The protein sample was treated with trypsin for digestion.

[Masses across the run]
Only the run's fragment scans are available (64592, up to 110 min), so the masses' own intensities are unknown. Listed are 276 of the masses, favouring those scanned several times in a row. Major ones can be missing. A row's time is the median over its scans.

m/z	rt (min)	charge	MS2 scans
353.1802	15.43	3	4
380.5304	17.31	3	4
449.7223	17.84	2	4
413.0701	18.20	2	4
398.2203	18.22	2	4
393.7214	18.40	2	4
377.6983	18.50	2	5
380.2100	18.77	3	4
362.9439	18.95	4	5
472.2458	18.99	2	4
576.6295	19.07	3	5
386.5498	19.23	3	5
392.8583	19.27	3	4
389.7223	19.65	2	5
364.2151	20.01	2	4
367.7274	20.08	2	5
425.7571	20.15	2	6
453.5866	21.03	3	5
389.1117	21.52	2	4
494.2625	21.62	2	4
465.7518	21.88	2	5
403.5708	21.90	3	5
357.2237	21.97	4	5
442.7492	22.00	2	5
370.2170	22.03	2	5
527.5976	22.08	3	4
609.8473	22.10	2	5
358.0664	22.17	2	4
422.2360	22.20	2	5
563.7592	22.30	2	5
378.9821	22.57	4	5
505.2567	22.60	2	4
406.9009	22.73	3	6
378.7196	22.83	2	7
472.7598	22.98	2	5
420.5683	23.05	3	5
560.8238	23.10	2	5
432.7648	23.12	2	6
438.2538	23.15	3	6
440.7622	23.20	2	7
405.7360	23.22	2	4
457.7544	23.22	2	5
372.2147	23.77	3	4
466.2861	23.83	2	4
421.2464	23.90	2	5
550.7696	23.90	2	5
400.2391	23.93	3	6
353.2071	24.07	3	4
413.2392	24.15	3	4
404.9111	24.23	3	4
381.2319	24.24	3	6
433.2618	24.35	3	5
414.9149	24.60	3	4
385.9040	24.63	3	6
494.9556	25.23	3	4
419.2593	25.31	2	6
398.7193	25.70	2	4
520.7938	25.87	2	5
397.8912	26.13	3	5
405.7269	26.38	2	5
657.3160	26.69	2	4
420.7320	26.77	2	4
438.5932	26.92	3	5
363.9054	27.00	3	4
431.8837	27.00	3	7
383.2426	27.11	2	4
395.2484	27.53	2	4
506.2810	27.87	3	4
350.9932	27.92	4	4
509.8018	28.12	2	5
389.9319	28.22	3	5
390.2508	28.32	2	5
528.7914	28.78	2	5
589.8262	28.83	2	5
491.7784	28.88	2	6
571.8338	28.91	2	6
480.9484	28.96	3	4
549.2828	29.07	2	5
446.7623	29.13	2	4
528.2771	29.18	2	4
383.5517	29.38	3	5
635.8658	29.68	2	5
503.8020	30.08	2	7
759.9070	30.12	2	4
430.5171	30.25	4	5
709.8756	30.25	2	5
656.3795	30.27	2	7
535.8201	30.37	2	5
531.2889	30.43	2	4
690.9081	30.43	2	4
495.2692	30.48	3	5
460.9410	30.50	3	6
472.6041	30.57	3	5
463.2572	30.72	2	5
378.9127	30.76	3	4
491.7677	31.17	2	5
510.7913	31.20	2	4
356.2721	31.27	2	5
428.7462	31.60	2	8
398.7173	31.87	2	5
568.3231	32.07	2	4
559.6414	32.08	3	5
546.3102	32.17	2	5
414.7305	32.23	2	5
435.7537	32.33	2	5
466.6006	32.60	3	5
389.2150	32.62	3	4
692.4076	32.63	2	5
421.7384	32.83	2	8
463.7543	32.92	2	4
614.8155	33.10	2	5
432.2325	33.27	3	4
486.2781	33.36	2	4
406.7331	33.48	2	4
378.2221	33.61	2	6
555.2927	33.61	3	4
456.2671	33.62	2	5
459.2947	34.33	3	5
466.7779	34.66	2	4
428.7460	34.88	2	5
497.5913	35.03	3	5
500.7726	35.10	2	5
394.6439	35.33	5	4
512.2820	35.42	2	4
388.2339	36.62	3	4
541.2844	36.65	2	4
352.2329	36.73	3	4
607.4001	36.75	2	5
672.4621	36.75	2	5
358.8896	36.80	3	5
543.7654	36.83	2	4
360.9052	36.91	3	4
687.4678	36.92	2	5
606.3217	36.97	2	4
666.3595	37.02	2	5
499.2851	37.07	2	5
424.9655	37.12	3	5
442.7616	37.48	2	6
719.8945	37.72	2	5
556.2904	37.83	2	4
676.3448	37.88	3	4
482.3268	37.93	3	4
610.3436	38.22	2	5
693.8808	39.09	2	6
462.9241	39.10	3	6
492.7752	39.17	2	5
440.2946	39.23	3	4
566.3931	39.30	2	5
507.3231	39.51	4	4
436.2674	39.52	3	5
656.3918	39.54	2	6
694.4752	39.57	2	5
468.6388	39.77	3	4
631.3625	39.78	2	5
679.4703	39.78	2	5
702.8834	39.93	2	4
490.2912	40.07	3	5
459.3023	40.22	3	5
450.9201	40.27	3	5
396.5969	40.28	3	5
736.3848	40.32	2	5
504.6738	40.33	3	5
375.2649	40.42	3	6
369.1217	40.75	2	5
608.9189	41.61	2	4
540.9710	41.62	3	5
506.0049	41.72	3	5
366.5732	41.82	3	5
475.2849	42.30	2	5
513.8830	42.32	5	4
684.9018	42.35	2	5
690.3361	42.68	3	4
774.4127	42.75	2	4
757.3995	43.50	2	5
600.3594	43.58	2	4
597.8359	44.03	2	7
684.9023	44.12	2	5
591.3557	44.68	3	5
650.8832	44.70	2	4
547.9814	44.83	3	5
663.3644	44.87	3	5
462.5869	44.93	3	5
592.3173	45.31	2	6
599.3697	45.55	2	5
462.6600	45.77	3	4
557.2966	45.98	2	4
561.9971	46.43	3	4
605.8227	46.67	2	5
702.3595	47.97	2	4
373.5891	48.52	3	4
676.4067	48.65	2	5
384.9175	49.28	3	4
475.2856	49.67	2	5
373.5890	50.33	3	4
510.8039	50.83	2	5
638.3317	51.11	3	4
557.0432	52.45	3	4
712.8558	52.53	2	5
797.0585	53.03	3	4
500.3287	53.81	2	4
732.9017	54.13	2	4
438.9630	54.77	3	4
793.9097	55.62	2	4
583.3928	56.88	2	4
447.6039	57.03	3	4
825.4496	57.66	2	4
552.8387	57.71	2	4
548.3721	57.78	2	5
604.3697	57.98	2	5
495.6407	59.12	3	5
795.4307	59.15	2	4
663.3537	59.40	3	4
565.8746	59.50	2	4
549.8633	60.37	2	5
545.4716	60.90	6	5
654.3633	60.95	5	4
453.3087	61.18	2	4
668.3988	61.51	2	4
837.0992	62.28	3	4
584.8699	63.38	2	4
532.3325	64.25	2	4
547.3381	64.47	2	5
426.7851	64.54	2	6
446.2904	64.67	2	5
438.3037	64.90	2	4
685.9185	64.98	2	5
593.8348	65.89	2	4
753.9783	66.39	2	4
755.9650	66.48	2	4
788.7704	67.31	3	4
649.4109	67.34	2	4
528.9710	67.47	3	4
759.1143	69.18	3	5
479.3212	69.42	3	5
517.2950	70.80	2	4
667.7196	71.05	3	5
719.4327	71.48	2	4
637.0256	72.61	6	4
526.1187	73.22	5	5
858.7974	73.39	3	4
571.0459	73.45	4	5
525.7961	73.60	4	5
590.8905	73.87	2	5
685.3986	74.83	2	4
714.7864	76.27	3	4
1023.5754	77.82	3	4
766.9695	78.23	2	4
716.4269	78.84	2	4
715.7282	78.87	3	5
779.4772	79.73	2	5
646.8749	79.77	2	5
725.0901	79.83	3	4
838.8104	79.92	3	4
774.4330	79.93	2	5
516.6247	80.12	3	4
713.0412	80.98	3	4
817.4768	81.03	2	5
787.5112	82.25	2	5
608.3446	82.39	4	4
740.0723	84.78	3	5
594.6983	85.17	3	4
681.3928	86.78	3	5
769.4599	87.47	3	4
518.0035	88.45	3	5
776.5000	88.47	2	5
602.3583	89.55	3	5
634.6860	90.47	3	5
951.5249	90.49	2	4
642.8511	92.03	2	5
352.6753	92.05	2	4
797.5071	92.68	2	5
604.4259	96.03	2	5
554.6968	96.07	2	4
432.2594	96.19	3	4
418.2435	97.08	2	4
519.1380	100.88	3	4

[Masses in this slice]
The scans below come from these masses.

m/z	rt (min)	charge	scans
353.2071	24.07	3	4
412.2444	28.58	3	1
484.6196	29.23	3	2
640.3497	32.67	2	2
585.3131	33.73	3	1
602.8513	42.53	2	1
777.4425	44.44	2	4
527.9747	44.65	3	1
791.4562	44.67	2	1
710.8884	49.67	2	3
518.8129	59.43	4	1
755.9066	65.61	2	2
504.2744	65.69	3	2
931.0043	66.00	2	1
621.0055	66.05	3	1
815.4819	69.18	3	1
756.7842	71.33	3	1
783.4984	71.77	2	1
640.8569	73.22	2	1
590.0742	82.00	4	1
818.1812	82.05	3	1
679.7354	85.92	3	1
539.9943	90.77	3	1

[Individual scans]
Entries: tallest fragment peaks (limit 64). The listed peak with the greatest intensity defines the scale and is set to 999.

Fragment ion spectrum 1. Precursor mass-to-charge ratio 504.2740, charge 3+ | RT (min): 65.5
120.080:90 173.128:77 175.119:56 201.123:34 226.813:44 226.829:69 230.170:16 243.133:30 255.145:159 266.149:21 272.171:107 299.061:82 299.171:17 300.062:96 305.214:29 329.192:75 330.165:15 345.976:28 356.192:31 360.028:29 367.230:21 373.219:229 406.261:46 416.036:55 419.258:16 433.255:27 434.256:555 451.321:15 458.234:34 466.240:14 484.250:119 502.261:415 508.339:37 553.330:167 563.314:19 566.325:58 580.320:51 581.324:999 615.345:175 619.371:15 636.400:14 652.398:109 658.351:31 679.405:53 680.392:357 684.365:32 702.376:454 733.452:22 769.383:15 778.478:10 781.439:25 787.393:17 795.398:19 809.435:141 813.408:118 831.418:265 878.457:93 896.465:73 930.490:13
Likeliest peptide: [TMTpro]-EFVESLETPR, probability 0.99
Ion assignments: 120.080 is immonium F, 173.128 is int(SL-CO), 175.119 is y1, 201.123 is int(SL), 243.133 is int(LE), 255.145 is y2-NH3, 272.171 is y2, 299.171 is y5-H2O^2+, 305.214 is intact tag, 330.165 is int(ESL), 356.192 is y3-NH3, 373.219 is y3, 406.261 is a1, 434.256 is b1, 484.250 is y4-H2O, 502.261 is y4, 553.330 is a2, 563.314 is b2-H2O, 581.324 is b2, 615.345 is y5, 652.398 is a3, 680.392 is b3, 684.365 is y6-H2O, 702.376 is y6, 781.439 is a4, 809.435 is b4, 813.408 is y7-H2O, 831.418 is y7, 878.457 is b5-H2O, 896.465 is b5, 930.490 is y8

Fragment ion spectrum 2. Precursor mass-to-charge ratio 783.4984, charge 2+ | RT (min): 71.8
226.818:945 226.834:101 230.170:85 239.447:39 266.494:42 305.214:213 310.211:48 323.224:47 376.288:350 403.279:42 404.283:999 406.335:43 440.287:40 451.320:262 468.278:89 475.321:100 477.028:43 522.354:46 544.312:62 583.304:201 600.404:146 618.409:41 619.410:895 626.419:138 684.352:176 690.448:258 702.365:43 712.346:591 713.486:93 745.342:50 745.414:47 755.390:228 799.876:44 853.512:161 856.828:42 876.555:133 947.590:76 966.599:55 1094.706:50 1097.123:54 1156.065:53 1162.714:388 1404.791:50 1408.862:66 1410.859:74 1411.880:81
Likeliest peptide: [TMTpro]-VPVIYAPAK[TMTpro], probability 0.99
Ion assignments: 305.214 is intact tag, 310.211 is int(PVI), 376.288 is a1, 404.283 is b1, 451.320 is y1, 522.354 is y2, 544.312 is int(PVIYA), 600.404 is b3, 619.410 is y3, 690.448 is y4, 713.486 is b4, 853.512 is y5, 876.555 is b5, 947.590 is b6, 966.599 is y6, 1162.714 is y8

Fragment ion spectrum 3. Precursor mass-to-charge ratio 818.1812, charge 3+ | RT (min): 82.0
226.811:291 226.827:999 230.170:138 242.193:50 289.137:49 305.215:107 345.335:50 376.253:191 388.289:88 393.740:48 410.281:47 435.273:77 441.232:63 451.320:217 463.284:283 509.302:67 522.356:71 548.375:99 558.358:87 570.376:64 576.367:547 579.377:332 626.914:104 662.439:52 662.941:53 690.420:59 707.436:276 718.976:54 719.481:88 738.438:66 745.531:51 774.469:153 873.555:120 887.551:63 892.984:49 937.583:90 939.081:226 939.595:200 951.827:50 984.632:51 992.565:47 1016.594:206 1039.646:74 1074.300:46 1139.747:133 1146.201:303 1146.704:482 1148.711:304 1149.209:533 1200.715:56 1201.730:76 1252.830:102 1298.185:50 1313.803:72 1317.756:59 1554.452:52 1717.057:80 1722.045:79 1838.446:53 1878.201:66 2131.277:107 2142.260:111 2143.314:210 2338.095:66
Likeliest peptide: [TMTpro]-ASLPTIELALK[TMTpro]QGAK[TMTpro], probability 0.99
Ion assignments: 305.215 is intact tag, 376.253 is b1, 441.232 is int(PTIE), 451.320 is y1, 463.284 is b2, 522.356 is y2, 548.375 is a3, 558.358 is b3-H2O, 570.376 is y5^2+, 576.367 is b3, 579.377 is y3, 626.914 is y6^2+, 662.439 is y7^2+, 662.941 is y7^2+ isotope, 690.420 is y4-NH3, 707.436 is y4, 718.976 is y8^2+, 719.481 is y8^2+ isotope, 774.469 is b5, 873.555 is b11^2+, 887.551 is b6, 937.583 is b12^2+, 939.081 is y12^2+, 1016.594 is b7, 1139.747 is y5, 1200.715 is b9, 1252.830 is y6, 1313.803 is b10

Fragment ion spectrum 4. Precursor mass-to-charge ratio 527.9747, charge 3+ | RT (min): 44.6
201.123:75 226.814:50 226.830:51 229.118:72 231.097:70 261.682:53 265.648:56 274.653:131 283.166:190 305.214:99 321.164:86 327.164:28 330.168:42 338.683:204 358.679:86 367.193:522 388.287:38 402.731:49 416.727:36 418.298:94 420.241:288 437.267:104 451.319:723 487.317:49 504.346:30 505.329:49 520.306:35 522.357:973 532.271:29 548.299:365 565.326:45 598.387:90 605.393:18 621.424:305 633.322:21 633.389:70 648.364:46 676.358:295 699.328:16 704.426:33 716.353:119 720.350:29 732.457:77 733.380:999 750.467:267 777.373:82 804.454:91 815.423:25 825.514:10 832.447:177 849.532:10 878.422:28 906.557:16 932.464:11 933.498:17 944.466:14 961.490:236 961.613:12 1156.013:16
Likeliest peptide: [TMTpro]-DQQGVEVAK[TMTpro], probability 0.99
Ion assignments: 201.123 is int(VE-CO), 229.118 is int(VE), 261.682 is y2^2+, 305.214 is intact tag, 420.241 is b1, 451.319 is y1, 504.346 is y2-H2O, 505.329 is y2-NH3, 520.306 is a2, 522.357 is y2, 548.299 is b2, 621.424 is y3, 648.364 is a3, 676.358 is b3, 716.353 is b4-NH3, 732.457 is y4-H2O, 733.380 is b4, 750.467 is y4, 804.454 is a5, 815.423 is b5-NH3, 832.447 is b5, 849.532 is y5, 906.557 is y6, 933.498 is a6, 944.466 is b6-NH3, 961.490 is b6

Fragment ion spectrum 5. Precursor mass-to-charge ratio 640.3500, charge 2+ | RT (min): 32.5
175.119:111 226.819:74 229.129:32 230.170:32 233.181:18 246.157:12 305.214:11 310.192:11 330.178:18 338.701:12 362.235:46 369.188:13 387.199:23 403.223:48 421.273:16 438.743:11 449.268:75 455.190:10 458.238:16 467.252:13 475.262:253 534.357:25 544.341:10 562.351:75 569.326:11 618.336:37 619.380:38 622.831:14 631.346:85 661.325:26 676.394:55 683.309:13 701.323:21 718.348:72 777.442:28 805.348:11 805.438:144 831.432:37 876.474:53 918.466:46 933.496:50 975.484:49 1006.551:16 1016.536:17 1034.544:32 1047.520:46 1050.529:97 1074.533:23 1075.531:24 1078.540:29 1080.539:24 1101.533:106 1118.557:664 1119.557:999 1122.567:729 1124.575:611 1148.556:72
Likeliest peptide: [TMTpro]-GSIGGEAGTAR, probability 0.99
Ion assignments: 175.119 is y1, 229.129 is y2-NH3, 246.157 is y2, 305.214 is intact tag, 330.178 is y3-NH3, 362.235 is b1, 387.199 is y4-NH3, 421.273 is a2, 449.268 is b2, 458.238 is y5-NH3, 475.262 is y5, 534.357 is a3, 544.341 is b3-H2O, 562.351 is b3, 631.346 is prec-H2O^2+, 661.325 is y7, 676.394 is b5, 701.323 is y8-NH3, 718.348 is y8, 777.442 is a6, 805.438 is b6, 831.432 is y9, 876.474 is b7, 918.466 is y10, 933.496 is b8, 1006.551 is a9, 1016.536 is b9-H2O, 1034.544 is b9

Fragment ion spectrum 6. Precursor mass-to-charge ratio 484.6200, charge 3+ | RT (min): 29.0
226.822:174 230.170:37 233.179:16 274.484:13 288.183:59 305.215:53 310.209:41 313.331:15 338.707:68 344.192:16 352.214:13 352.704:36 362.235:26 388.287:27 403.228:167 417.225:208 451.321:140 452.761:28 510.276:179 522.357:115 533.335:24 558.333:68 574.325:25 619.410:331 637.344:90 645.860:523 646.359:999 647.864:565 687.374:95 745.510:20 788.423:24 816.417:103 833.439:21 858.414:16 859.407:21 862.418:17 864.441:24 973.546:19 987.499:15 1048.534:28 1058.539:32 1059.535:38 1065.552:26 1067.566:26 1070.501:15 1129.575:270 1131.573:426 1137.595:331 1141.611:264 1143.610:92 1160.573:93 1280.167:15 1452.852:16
Likeliest peptide: [TMTpro]-GGREEPAK[TMTpro], probability 0.99
Ion assignments: 288.183 is b3^2+, 305.215 is intact tag, 310.209 is y3^2+, 344.192 is b4-NH3^2+, 352.704 is b4^2+, 362.235 is b1, 417.225 is b5^2+, 451.321 is y1, 522.357 is y2, 558.333 is b3-NH3, 619.410 is y3, 687.374 is b4-NH3, 816.417 is b5-NH3, 833.439 is b5

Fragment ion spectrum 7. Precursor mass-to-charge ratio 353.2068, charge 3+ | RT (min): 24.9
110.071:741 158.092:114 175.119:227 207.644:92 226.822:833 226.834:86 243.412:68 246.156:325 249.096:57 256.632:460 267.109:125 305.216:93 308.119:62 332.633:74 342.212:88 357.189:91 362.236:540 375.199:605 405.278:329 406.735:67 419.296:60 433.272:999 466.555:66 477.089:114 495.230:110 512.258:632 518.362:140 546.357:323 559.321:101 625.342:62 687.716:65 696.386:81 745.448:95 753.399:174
Likeliest peptide: [TMTpro]-GALHEAR, probability 0.99
Ion assignments: 110.071 is immonium H, 158.092 is y1-NH3, 175.119 is y1, 246.156 is y2, 249.096 is int(HE-H2O), 256.632 is y4^2+, 267.109 is int(HE), 305.216 is intact tag, 342.212 is b4^2+, 357.189 is y3-H2O, 362.236 is b1, 375.199 is y3, 405.278 is a2, 406.735 is b5^2+, 433.272 is b2, 495.230 is y4-NH3, 512.258 is y4, 518.362 is a3, 546.357 is b3, 625.342 is y5

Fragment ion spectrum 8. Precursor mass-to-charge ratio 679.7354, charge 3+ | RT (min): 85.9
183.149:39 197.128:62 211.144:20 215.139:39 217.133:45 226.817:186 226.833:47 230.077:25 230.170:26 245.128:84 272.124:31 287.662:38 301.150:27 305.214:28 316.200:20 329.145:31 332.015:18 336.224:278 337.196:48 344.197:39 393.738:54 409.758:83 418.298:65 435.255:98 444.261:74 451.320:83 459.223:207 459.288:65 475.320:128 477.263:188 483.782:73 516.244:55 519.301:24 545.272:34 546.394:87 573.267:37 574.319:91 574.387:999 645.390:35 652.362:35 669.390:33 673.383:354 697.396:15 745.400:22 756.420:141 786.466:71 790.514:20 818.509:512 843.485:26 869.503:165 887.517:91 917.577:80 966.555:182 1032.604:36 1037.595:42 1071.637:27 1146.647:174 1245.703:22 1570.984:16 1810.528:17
Likeliest peptide: [TMTpro]-GDPVITIAPLSW[Dioxidation]K[TMTpro], probability 0.90
Ion assignments: 305.214 is intact tag, 435.255 is y4^2+, 451.320 is y1, 477.263 is b2, 483.782 is y5^2+, 516.244 is int(PLSW[Dioxidation]), 519.301 is y6^2+, 574.319 is b3, 645.390 is a4, 652.362 is y2-NH3, 669.390 is y2, 673.383 is b4, 756.420 is y3, 786.466 is b5, 869.503 is y4, 887.517 is b6, 966.555 is y5, 1037.595 is y6, 1071.637 is b8

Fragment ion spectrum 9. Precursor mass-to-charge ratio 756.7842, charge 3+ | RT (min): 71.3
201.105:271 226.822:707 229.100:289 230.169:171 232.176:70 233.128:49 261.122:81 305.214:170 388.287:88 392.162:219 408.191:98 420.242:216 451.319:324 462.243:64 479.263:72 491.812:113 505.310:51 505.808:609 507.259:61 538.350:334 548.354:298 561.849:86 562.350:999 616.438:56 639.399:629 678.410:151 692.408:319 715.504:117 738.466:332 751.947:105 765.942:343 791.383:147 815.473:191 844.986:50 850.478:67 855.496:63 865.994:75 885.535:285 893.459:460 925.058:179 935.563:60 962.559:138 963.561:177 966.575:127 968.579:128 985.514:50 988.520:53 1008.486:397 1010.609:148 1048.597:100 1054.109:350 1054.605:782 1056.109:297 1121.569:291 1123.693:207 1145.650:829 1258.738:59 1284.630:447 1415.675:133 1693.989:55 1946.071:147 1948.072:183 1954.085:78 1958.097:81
Likeliest peptide: [TMTpro]-DGTK[TMTpro]IPYFVTSK[TMTpro], probability 0.99
Ion assignments: 233.128 is int(PY-CO), 261.122 is int(PY), 305.214 is intact tag, 408.191 is int(PYF), 420.242 is b1, 451.319 is y1, 505.808 is b4^2+, 507.259 is int(PYFV), 538.350 is y2, 562.350 is b5^2+, 639.399 is y3, 692.408 is b7^2+, 738.466 is y4, 765.942 is b8^2+, 815.473 is b9^2+, 865.994 is b10^2+, 885.535 is y5, 925.058 is y11^2+, 1010.609 is b4, 1048.597 is y6, 1123.693 is b5, 1145.650 is y7, 1258.738 is y8

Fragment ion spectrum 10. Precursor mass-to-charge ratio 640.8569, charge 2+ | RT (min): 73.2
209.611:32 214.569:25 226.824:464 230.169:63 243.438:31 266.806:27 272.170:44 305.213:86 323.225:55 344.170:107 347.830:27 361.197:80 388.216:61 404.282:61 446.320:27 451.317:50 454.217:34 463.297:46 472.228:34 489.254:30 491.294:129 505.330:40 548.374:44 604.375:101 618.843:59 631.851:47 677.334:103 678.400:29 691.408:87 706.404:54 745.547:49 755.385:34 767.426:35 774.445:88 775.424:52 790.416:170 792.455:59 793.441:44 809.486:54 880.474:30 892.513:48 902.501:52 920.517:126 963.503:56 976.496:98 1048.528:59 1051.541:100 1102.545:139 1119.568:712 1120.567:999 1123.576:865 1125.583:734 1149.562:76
Likeliest peptide: [TMTpro]-WLSTQWR, probability 0.99
Ion assignments: 305.213 is intact tag, 344.170 is y2-NH3, 361.197 is y2, 463.297 is a1, 472.228 is y3-NH3, 489.254 is y3, 491.294 is b1, 604.375 is b2, 631.851 is prec-H2O^2+, 677.334 is y5, 691.408 is b3, 774.445 is b4-H2O, 790.416 is y6, 792.455 is b4, 892.513 is a5, 902.501 is b5-H2O, 920.517 is b5

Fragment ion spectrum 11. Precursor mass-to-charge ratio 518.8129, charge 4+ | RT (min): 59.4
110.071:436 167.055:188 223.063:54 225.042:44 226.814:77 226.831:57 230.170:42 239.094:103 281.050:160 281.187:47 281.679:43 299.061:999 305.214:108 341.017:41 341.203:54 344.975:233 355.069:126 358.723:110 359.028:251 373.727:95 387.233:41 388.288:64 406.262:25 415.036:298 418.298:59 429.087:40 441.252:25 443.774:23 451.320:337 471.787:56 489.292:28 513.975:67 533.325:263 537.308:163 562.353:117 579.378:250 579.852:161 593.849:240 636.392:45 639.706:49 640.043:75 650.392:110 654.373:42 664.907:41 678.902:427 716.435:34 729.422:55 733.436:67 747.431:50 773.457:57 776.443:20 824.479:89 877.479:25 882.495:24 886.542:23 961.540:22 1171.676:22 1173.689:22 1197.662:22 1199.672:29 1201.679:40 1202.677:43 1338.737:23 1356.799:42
Likeliest peptide: [TMTpro]-LDGRPVMIIGHQK[TMTpro], probability 0.99
Ion assignments: 110.071 is immonium H, 281.679 is y2-NH3^2+, 305.214 is intact tag, 358.723 is y3^2+, 373.727 is b4^2+, 387.233 is y4^2+, 418.298 is b1, 441.252 is int(PVMI), 443.774 is y5^2+, 451.320 is y1, 471.787 is b6^2+, 513.975 is y11^3+, 533.325 is b2, 537.308 is b7^2+, 562.353 is a3, 579.378 is y2, 593.849 is b8^2+, 650.392 is b9^2+, 678.902 is b10^2+, 716.435 is y3, 729.422 is b4-NH3, 733.436 is y10-NH3^2+, 747.431 is b11^2+, 773.457 is y4, 886.542 is y5, 1356.799 is b10

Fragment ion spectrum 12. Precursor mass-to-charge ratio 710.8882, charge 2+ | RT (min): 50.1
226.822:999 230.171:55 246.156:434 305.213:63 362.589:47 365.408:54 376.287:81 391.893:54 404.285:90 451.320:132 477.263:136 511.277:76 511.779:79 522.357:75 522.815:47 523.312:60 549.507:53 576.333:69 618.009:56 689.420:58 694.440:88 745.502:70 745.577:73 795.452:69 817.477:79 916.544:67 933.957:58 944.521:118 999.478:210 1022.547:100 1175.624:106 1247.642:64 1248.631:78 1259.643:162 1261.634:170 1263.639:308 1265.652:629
Likeliest peptide: [TMTpro]-GDVLQVSGDAR, probability 0.99
Ion assignments: 246.156 is y2, 305.213 is intact tag, 477.263 is b2, 576.333 is b3, 689.420 is b4, 817.477 is b5, 916.544 is b6, 944.521 is y9, 1175.624 is b9

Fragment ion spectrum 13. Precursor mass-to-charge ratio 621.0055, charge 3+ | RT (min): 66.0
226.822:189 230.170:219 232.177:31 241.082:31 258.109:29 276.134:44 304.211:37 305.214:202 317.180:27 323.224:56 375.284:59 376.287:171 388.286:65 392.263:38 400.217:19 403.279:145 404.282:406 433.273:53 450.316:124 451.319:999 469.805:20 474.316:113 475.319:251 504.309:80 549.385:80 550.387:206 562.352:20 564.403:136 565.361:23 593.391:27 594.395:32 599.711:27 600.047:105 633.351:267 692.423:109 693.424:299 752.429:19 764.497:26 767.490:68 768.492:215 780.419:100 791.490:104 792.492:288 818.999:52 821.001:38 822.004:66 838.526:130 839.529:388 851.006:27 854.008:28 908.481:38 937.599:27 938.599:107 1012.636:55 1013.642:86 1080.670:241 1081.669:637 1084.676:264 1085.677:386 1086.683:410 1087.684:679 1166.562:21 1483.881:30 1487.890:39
Likeliest peptide: [TMTpro]-QAEFQEEMLK[TMTpro], probability 0.99
Ion assignments: 305.214 is intact tag, 433.273 is b1, 451.319 is y1, 504.309 is b2, 564.403 is y2, 633.351 is b3, 752.429 is a4, 780.419 is b4, 908.481 is b5, 1166.562 is b7

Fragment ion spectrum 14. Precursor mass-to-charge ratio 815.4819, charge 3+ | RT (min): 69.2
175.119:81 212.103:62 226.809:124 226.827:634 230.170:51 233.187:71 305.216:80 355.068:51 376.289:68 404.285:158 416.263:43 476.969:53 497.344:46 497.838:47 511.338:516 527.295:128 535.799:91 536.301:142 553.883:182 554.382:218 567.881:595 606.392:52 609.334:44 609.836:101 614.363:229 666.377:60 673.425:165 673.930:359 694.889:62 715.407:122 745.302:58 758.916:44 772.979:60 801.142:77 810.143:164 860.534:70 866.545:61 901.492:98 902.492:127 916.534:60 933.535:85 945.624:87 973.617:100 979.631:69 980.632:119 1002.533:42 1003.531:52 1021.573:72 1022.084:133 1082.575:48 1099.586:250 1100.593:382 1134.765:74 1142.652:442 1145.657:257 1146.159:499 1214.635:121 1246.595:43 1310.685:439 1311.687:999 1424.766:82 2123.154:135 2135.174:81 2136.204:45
Likeliest peptide: [TMTpro]-VGQK[TMTpro]IPNPTWTPTAGIR, probability 0.99
Ion assignments: 175.119 is y1, 305.216 is intact tag, 376.289 is a1, 404.285 is b1, 416.263 is y4, 511.338 is b4^2+, 567.881 is b5^2+, 614.363 is y6, 673.425 is b7^2+, 715.407 is y7, 901.492 is y8, 1002.533 is y9, 1003.531 is y9 isotope, 1082.575 is y10-NH3, 1099.586 is y10, 1134.765 is b5, 1310.685 is y12

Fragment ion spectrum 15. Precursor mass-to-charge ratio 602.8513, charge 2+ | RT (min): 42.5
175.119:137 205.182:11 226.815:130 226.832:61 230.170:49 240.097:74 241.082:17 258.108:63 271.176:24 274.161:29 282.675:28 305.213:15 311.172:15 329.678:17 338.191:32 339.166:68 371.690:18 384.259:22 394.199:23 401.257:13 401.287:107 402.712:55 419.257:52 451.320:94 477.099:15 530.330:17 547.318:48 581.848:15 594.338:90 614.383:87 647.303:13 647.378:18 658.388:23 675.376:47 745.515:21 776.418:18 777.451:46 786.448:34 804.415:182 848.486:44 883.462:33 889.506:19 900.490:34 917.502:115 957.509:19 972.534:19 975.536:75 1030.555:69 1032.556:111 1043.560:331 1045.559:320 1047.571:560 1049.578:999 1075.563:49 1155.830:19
Likeliest peptide: [TMTpro]-NQQELLR, probability 0.99
Ion assignments: 175.119 is y1, 271.176 is y2-NH3, 305.213 is intact tag, 384.259 is y3-NH3, 401.287 is y3, 419.257 is b1, 530.330 is y4, 547.318 is b2, 594.338 is prec-NH3^2+, 647.378 is a3, 658.388 is y5, 675.376 is b3, 776.418 is a4, 786.448 is y6, 804.415 is b4, 889.506 is a5, 917.502 is b5

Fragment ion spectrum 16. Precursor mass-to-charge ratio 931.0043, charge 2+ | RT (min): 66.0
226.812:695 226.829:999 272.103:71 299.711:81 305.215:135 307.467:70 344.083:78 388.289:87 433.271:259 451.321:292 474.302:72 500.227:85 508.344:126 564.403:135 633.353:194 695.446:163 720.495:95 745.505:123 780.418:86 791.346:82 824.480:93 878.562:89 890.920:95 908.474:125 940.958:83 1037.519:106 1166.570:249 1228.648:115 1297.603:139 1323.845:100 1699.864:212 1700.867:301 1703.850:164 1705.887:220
Same neutral mass as scan 13, in a different charge state and at about the same time. Shared peaks include scan 13's b1, b3, b4, b5, b7, y1 and y2.
Likeliest peptide: [TMTpro]-QAEFQEEMLK[TMTpro], probability 0.99
Ion assignments: 305.215 is intact tag, 433.271 is b1, 451.321 is y1, 564.403 is y2, 633.353 is b3, 695.446 is y3, 780.418 is b4, 824.480 is y4, 908.474 is b5, 1037.519 is b6, 1166.570 is b7, 1228.648 is y7, 1297.603 is b8

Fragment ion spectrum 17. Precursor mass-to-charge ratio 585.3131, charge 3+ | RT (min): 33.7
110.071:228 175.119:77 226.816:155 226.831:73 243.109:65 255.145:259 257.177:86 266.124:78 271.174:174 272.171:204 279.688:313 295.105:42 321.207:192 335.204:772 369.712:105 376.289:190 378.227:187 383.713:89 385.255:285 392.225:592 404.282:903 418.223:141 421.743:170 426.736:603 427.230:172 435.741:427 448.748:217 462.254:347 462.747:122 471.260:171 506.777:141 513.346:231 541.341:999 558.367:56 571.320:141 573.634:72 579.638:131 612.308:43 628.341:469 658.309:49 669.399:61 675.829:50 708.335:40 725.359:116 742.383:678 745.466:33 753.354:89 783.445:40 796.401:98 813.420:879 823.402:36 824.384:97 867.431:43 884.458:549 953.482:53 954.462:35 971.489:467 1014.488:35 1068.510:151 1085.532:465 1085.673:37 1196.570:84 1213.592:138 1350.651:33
Likeliest peptide: [TMTpro]-VHQNSAANGGELPR, probability 0.99
Ion assignments: 110.071 is immonium H, 175.119 is y1, 243.109 is int(QN), 255.145 is y2-NH3, 266.124 is int(HQ), 271.174 is b2^2+, 272.171 is y2, 335.204 is b3^2+, 376.289 is a1, 383.713 is b4-NH3^2+, 385.255 is y3, 392.225 is b4^2+, 404.282 is b1, 426.736 is b5-H2O^2+, 427.230 is b5-NH3^2+, 435.741 is b5^2+, 462.254 is b6-H2O^2+, 462.747 is b6-NH3^2+, 471.260 is b6^2+, 506.777 is b7^2+, 513.346 is a2, 541.341 is b2, 571.320 is y5, 579.638 is prec-NH3^3+, 612.308 is b10-NH3^2+, 628.341 is y6, 669.399 is b3, 675.829 is y13^2+, 725.359 is y7-NH3, 742.383 is y7, 783.445 is b4, 796.401 is y8-NH3, 813.420 is y8, 867.431 is y9-NH3, 884.458 is y9, 953.482 is y10-H2O, 954.462 is y10-NH3, 971.489 is y10, 1068.510 is y11-NH3, 1085.532 is y11, 1196.570 is y12-NH3, 1213.592 is y12, 1350.651 is y13

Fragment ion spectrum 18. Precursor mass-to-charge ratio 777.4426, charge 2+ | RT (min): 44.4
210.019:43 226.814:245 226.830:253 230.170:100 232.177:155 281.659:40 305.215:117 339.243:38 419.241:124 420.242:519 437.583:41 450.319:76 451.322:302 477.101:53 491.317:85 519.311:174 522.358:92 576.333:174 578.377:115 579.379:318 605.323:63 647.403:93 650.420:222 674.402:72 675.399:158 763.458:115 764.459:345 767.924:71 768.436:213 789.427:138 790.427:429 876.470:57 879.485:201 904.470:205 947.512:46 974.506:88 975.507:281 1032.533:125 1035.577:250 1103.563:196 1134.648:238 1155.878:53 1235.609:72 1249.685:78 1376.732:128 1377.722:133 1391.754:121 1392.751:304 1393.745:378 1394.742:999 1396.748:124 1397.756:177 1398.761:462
Likeliest peptide: [TMTpro]-DVGVDNAGAK[TMTpro], probability 0.99
Ion assignments: 305.215 is intact tag, 420.242 is b1, 451.322 is y1, 491.317 is a2, 519.311 is b2, 522.358 is y2, 576.333 is b3, 579.379 is y3, 647.403 is a4, 650.420 is y4, 675.399 is b4, 764.459 is y5, 768.436 is prec-H2O^2+, 790.427 is b5, 876.470 is a6, 879.485 is y6, 904.470 is b6, 947.512 is a7, 975.507 is b7, 1032.533 is b8, 1035.577 is y8, 1103.563 is b9, 1134.648 is y9

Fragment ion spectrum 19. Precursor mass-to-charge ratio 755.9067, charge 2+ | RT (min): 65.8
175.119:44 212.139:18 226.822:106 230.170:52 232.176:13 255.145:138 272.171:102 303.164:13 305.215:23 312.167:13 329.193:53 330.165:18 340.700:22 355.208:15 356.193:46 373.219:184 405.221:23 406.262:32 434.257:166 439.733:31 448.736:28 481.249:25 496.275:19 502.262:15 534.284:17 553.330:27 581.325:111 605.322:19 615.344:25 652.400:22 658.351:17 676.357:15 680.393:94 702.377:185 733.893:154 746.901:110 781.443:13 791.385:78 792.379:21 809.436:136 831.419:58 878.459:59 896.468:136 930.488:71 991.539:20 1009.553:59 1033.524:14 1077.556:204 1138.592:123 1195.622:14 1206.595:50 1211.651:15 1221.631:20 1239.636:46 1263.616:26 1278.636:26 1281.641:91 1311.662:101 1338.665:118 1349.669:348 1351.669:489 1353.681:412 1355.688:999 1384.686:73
The same neutral mass as scan 1, at another charge and at about the same time. The peaks in common include that scan's y1, y2, y3, y4, y5, y6, y7 and y8.
Likeliest peptide: [TMTpro]-EFVESLETPR, probability 0.99
Ion assignments: 175.119 is y1, 255.145 is y2-NH3, 272.171 is y2, 305.215 is intact tag, 330.165 is int(ESL), 355.208 is y3-H2O, 356.193 is y3-NH3, 373.219 is y3, 406.262 is a1, 434.257 is b1, 502.262 is y4, 553.330 is a2, 581.325 is b2, 615.344 is y5, 652.400 is a3, 680.393 is b3, 702.377 is y6, 746.901 is prec-H2O^2+, 781.443 is a4, 809.436 is b4, 831.419 is y7, 878.459 is b5-H2O, 896.468 is b5, 930.488 is y8, 991.539 is b6-H2O, 1009.553 is b6, 1077.556 is y9, 1138.592 is b7, 1211.651 is a8, 1221.631 is b8-H2O, 1239.636 is b8

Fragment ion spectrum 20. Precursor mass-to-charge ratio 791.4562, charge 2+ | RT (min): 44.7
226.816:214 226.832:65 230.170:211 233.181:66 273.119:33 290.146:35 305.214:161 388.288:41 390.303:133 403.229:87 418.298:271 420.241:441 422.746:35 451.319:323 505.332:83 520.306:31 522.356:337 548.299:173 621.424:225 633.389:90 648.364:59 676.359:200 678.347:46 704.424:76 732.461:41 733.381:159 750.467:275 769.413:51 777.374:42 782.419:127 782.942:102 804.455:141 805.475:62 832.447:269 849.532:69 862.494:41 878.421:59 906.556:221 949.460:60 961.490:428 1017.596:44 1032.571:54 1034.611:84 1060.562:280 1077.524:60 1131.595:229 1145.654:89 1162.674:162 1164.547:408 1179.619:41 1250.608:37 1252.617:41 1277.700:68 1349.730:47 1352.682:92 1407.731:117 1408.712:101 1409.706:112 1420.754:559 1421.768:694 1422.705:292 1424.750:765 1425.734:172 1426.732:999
Same neutral mass as scan 4, in a different charge state and at about the same time. Shared peaks include that scan's b5, b6, y1, y2, y3, y4, y5 and y6.
Likeliest peptide: [TMTpro]-DQQGVEVAK[TMTpro], probability 0.99
Ion assignments: 305.214 is intact tag, 420.241 is b1, 451.319 is y1, 505.332 is y2-NH3, 520.306 is a2, 522.356 is y2, 548.299 is b2, 621.424 is y3, 648.364 is a3, 676.359 is b3, 732.461 is y4-H2O, 733.381 is b4, 750.467 is y4, 782.942 is prec-NH3^2+, 804.455 is a5, 832.447 is b5, 849.532 is y5, 906.556 is y6, 961.490 is b6, 1017.596 is y7-NH3, 1034.611 is y7, 1060.562 is b7, 1131.595 is b8, 1145.654 is y8-NH3, 1162.674 is y8

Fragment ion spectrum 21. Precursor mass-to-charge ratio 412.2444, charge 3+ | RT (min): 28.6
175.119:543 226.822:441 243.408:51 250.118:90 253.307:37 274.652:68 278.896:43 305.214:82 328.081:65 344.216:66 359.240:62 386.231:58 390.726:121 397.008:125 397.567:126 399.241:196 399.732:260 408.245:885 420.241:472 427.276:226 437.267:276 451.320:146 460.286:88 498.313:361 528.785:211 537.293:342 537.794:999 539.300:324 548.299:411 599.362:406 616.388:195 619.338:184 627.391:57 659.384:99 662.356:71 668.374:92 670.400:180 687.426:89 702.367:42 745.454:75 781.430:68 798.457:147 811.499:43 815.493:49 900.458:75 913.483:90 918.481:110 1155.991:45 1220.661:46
Likeliest peptide: [TMTpro]-DQATALRR, probability 0.99
Ion assignments: 175.119 is y1, 305.214 is intact tag, 344.216 is y6^2+, 399.241 is y7-H2O^2+, 399.732 is y7-NH3^2+, 408.245 is y7^2+, 420.241 is b1, 427.276 is y3-NH3, 498.313 is y4-NH3, 548.299 is b2, 599.362 is y5-NH3, 616.388 is y5, 619.338 is b3, 670.400 is y6-NH3, 687.426 is y6, 702.367 is b4-H2O, 798.457 is y7-NH3

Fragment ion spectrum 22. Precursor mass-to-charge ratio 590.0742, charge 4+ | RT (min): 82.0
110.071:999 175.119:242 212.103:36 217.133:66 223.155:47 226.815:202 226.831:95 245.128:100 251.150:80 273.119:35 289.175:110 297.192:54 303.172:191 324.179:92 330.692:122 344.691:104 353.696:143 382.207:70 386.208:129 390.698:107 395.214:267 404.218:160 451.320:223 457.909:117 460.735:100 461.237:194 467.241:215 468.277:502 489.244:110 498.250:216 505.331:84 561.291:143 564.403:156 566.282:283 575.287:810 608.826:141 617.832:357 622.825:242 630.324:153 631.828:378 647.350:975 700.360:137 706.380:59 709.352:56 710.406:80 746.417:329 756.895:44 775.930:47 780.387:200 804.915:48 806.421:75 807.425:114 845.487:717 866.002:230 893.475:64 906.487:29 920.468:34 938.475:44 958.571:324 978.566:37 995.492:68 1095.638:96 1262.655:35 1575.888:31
Likeliest peptide: [TMTpro]-YHTTMGPGLHIVVPFIDR, probability 0.99
Ion assignments: 110.071 is immonium H, 175.119 is y1, 212.103 is int(GPG), 217.133 is int(PF-CO), 223.155 is int(LH-CO), 245.128 is int(PF), 251.150 is int(LH), 273.119 is y2-NH3, 303.172 is b2^2+, 324.179 is y5^2+, 344.691 is b3-H2O^2+, 353.696 is b3^2+, 395.214 is b4-H2O^2+, 404.218 is b4^2+, 460.735 is b5-H2O^2+, 467.241 is b10^3+, 468.277 is b1, 489.244 is b6-H2O^2+, 498.250 is b6^2+, 566.282 is b8-H2O^2+, 575.287 is b8^2+, 622.825 is b9-H2O^2+, 630.324 is y5-NH3, 631.828 is b9^2+, 647.350 is y5, 700.360 is b10^2+, 706.380 is b3, 710.406 is y13^2+, 746.417 is y6, 756.895 is b11^2+, 775.930 is y14^2+, 807.425 is b4, 845.487 is y7, 920.468 is b5-H2O, 938.475 is b5, 958.571 is y8, 995.492 is b6, 1095.638 is y9, 1262.655 is b9

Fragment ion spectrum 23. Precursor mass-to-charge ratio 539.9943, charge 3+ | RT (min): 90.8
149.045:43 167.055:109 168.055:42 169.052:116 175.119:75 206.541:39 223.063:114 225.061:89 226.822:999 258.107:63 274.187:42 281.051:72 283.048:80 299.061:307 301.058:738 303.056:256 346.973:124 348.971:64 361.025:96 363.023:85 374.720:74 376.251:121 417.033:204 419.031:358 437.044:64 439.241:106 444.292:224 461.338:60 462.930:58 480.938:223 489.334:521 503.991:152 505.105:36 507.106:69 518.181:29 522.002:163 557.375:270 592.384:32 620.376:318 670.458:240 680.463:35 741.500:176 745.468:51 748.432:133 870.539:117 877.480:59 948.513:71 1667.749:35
Likeliest peptide: [TMTpro]-ALMQEALLAVVR, probability 0.99
Ion assignments: 175.119 is y1, 274.187 is y2, 376.251 is b1, 444.292 is y4, 461.338 is a2, 489.334 is b2, 557.375 is y5, 592.384 is a3, 620.376 is b3, 670.458 is y6, 741.500 is y7, 748.432 is b4, 870.539 is y8, 877.480 is b5, 948.513 is b6

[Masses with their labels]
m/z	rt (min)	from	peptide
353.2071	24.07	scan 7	[TMTpro]-GALHEAR
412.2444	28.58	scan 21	[TMTpro]-DQATALRR
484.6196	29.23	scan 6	[TMTpro]-GGREEPAK[TMTpro]
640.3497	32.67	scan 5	[TMTpro]-GSIGGEAGTAR
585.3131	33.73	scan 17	[TMTpro]-VHQNSAANGGELPR
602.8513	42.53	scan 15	[TMTpro]-NQQELLR
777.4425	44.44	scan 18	[TMTpro]-DVGVDNAGAK[TMTpro]
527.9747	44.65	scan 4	[TMTpro]-DQQGVEVAK[TMTpro]
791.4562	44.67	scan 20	[TMTpro]-DQQGVEVAK[TMTpro]
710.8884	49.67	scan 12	[TMTpro]-GDVLQVSGDAR
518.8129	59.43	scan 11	[TMTpro]-LDGRPVMIIGHQK[TMTpro]
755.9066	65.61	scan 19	[TMTpro]-EFVESLETPR
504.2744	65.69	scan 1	[TMTpro]-EFVESLETPR
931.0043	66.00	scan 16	[TMTpro]-QAEFQEEMLK[TMTpro]
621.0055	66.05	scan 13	[TMTpro]-QAEFQEEMLK[TMTpro]
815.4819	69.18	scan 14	[TMTpro]-VGQK[TMTpro]IPNPTWTPTAGIR
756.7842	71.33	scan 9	[TMTpro]-DGTK[TMTpro]IPYFVTSK[TMTpro]
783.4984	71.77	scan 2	[TMTpro]-VPVIYAPAK[TMTpro]
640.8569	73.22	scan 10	[TMTpro]-WLSTQWR
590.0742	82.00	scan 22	[TMTpro]-YHTTMGPGLHIVVPFIDR
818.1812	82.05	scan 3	[TMTpro]-ASLPTIELALK[TMTpro]QGAK[TMTpro]
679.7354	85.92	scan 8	[TMTpro]-GDPVITIAPLSW[Dioxidation]K[TMTpro]
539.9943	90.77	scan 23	[TMTpro]-ALMQEALLAVVR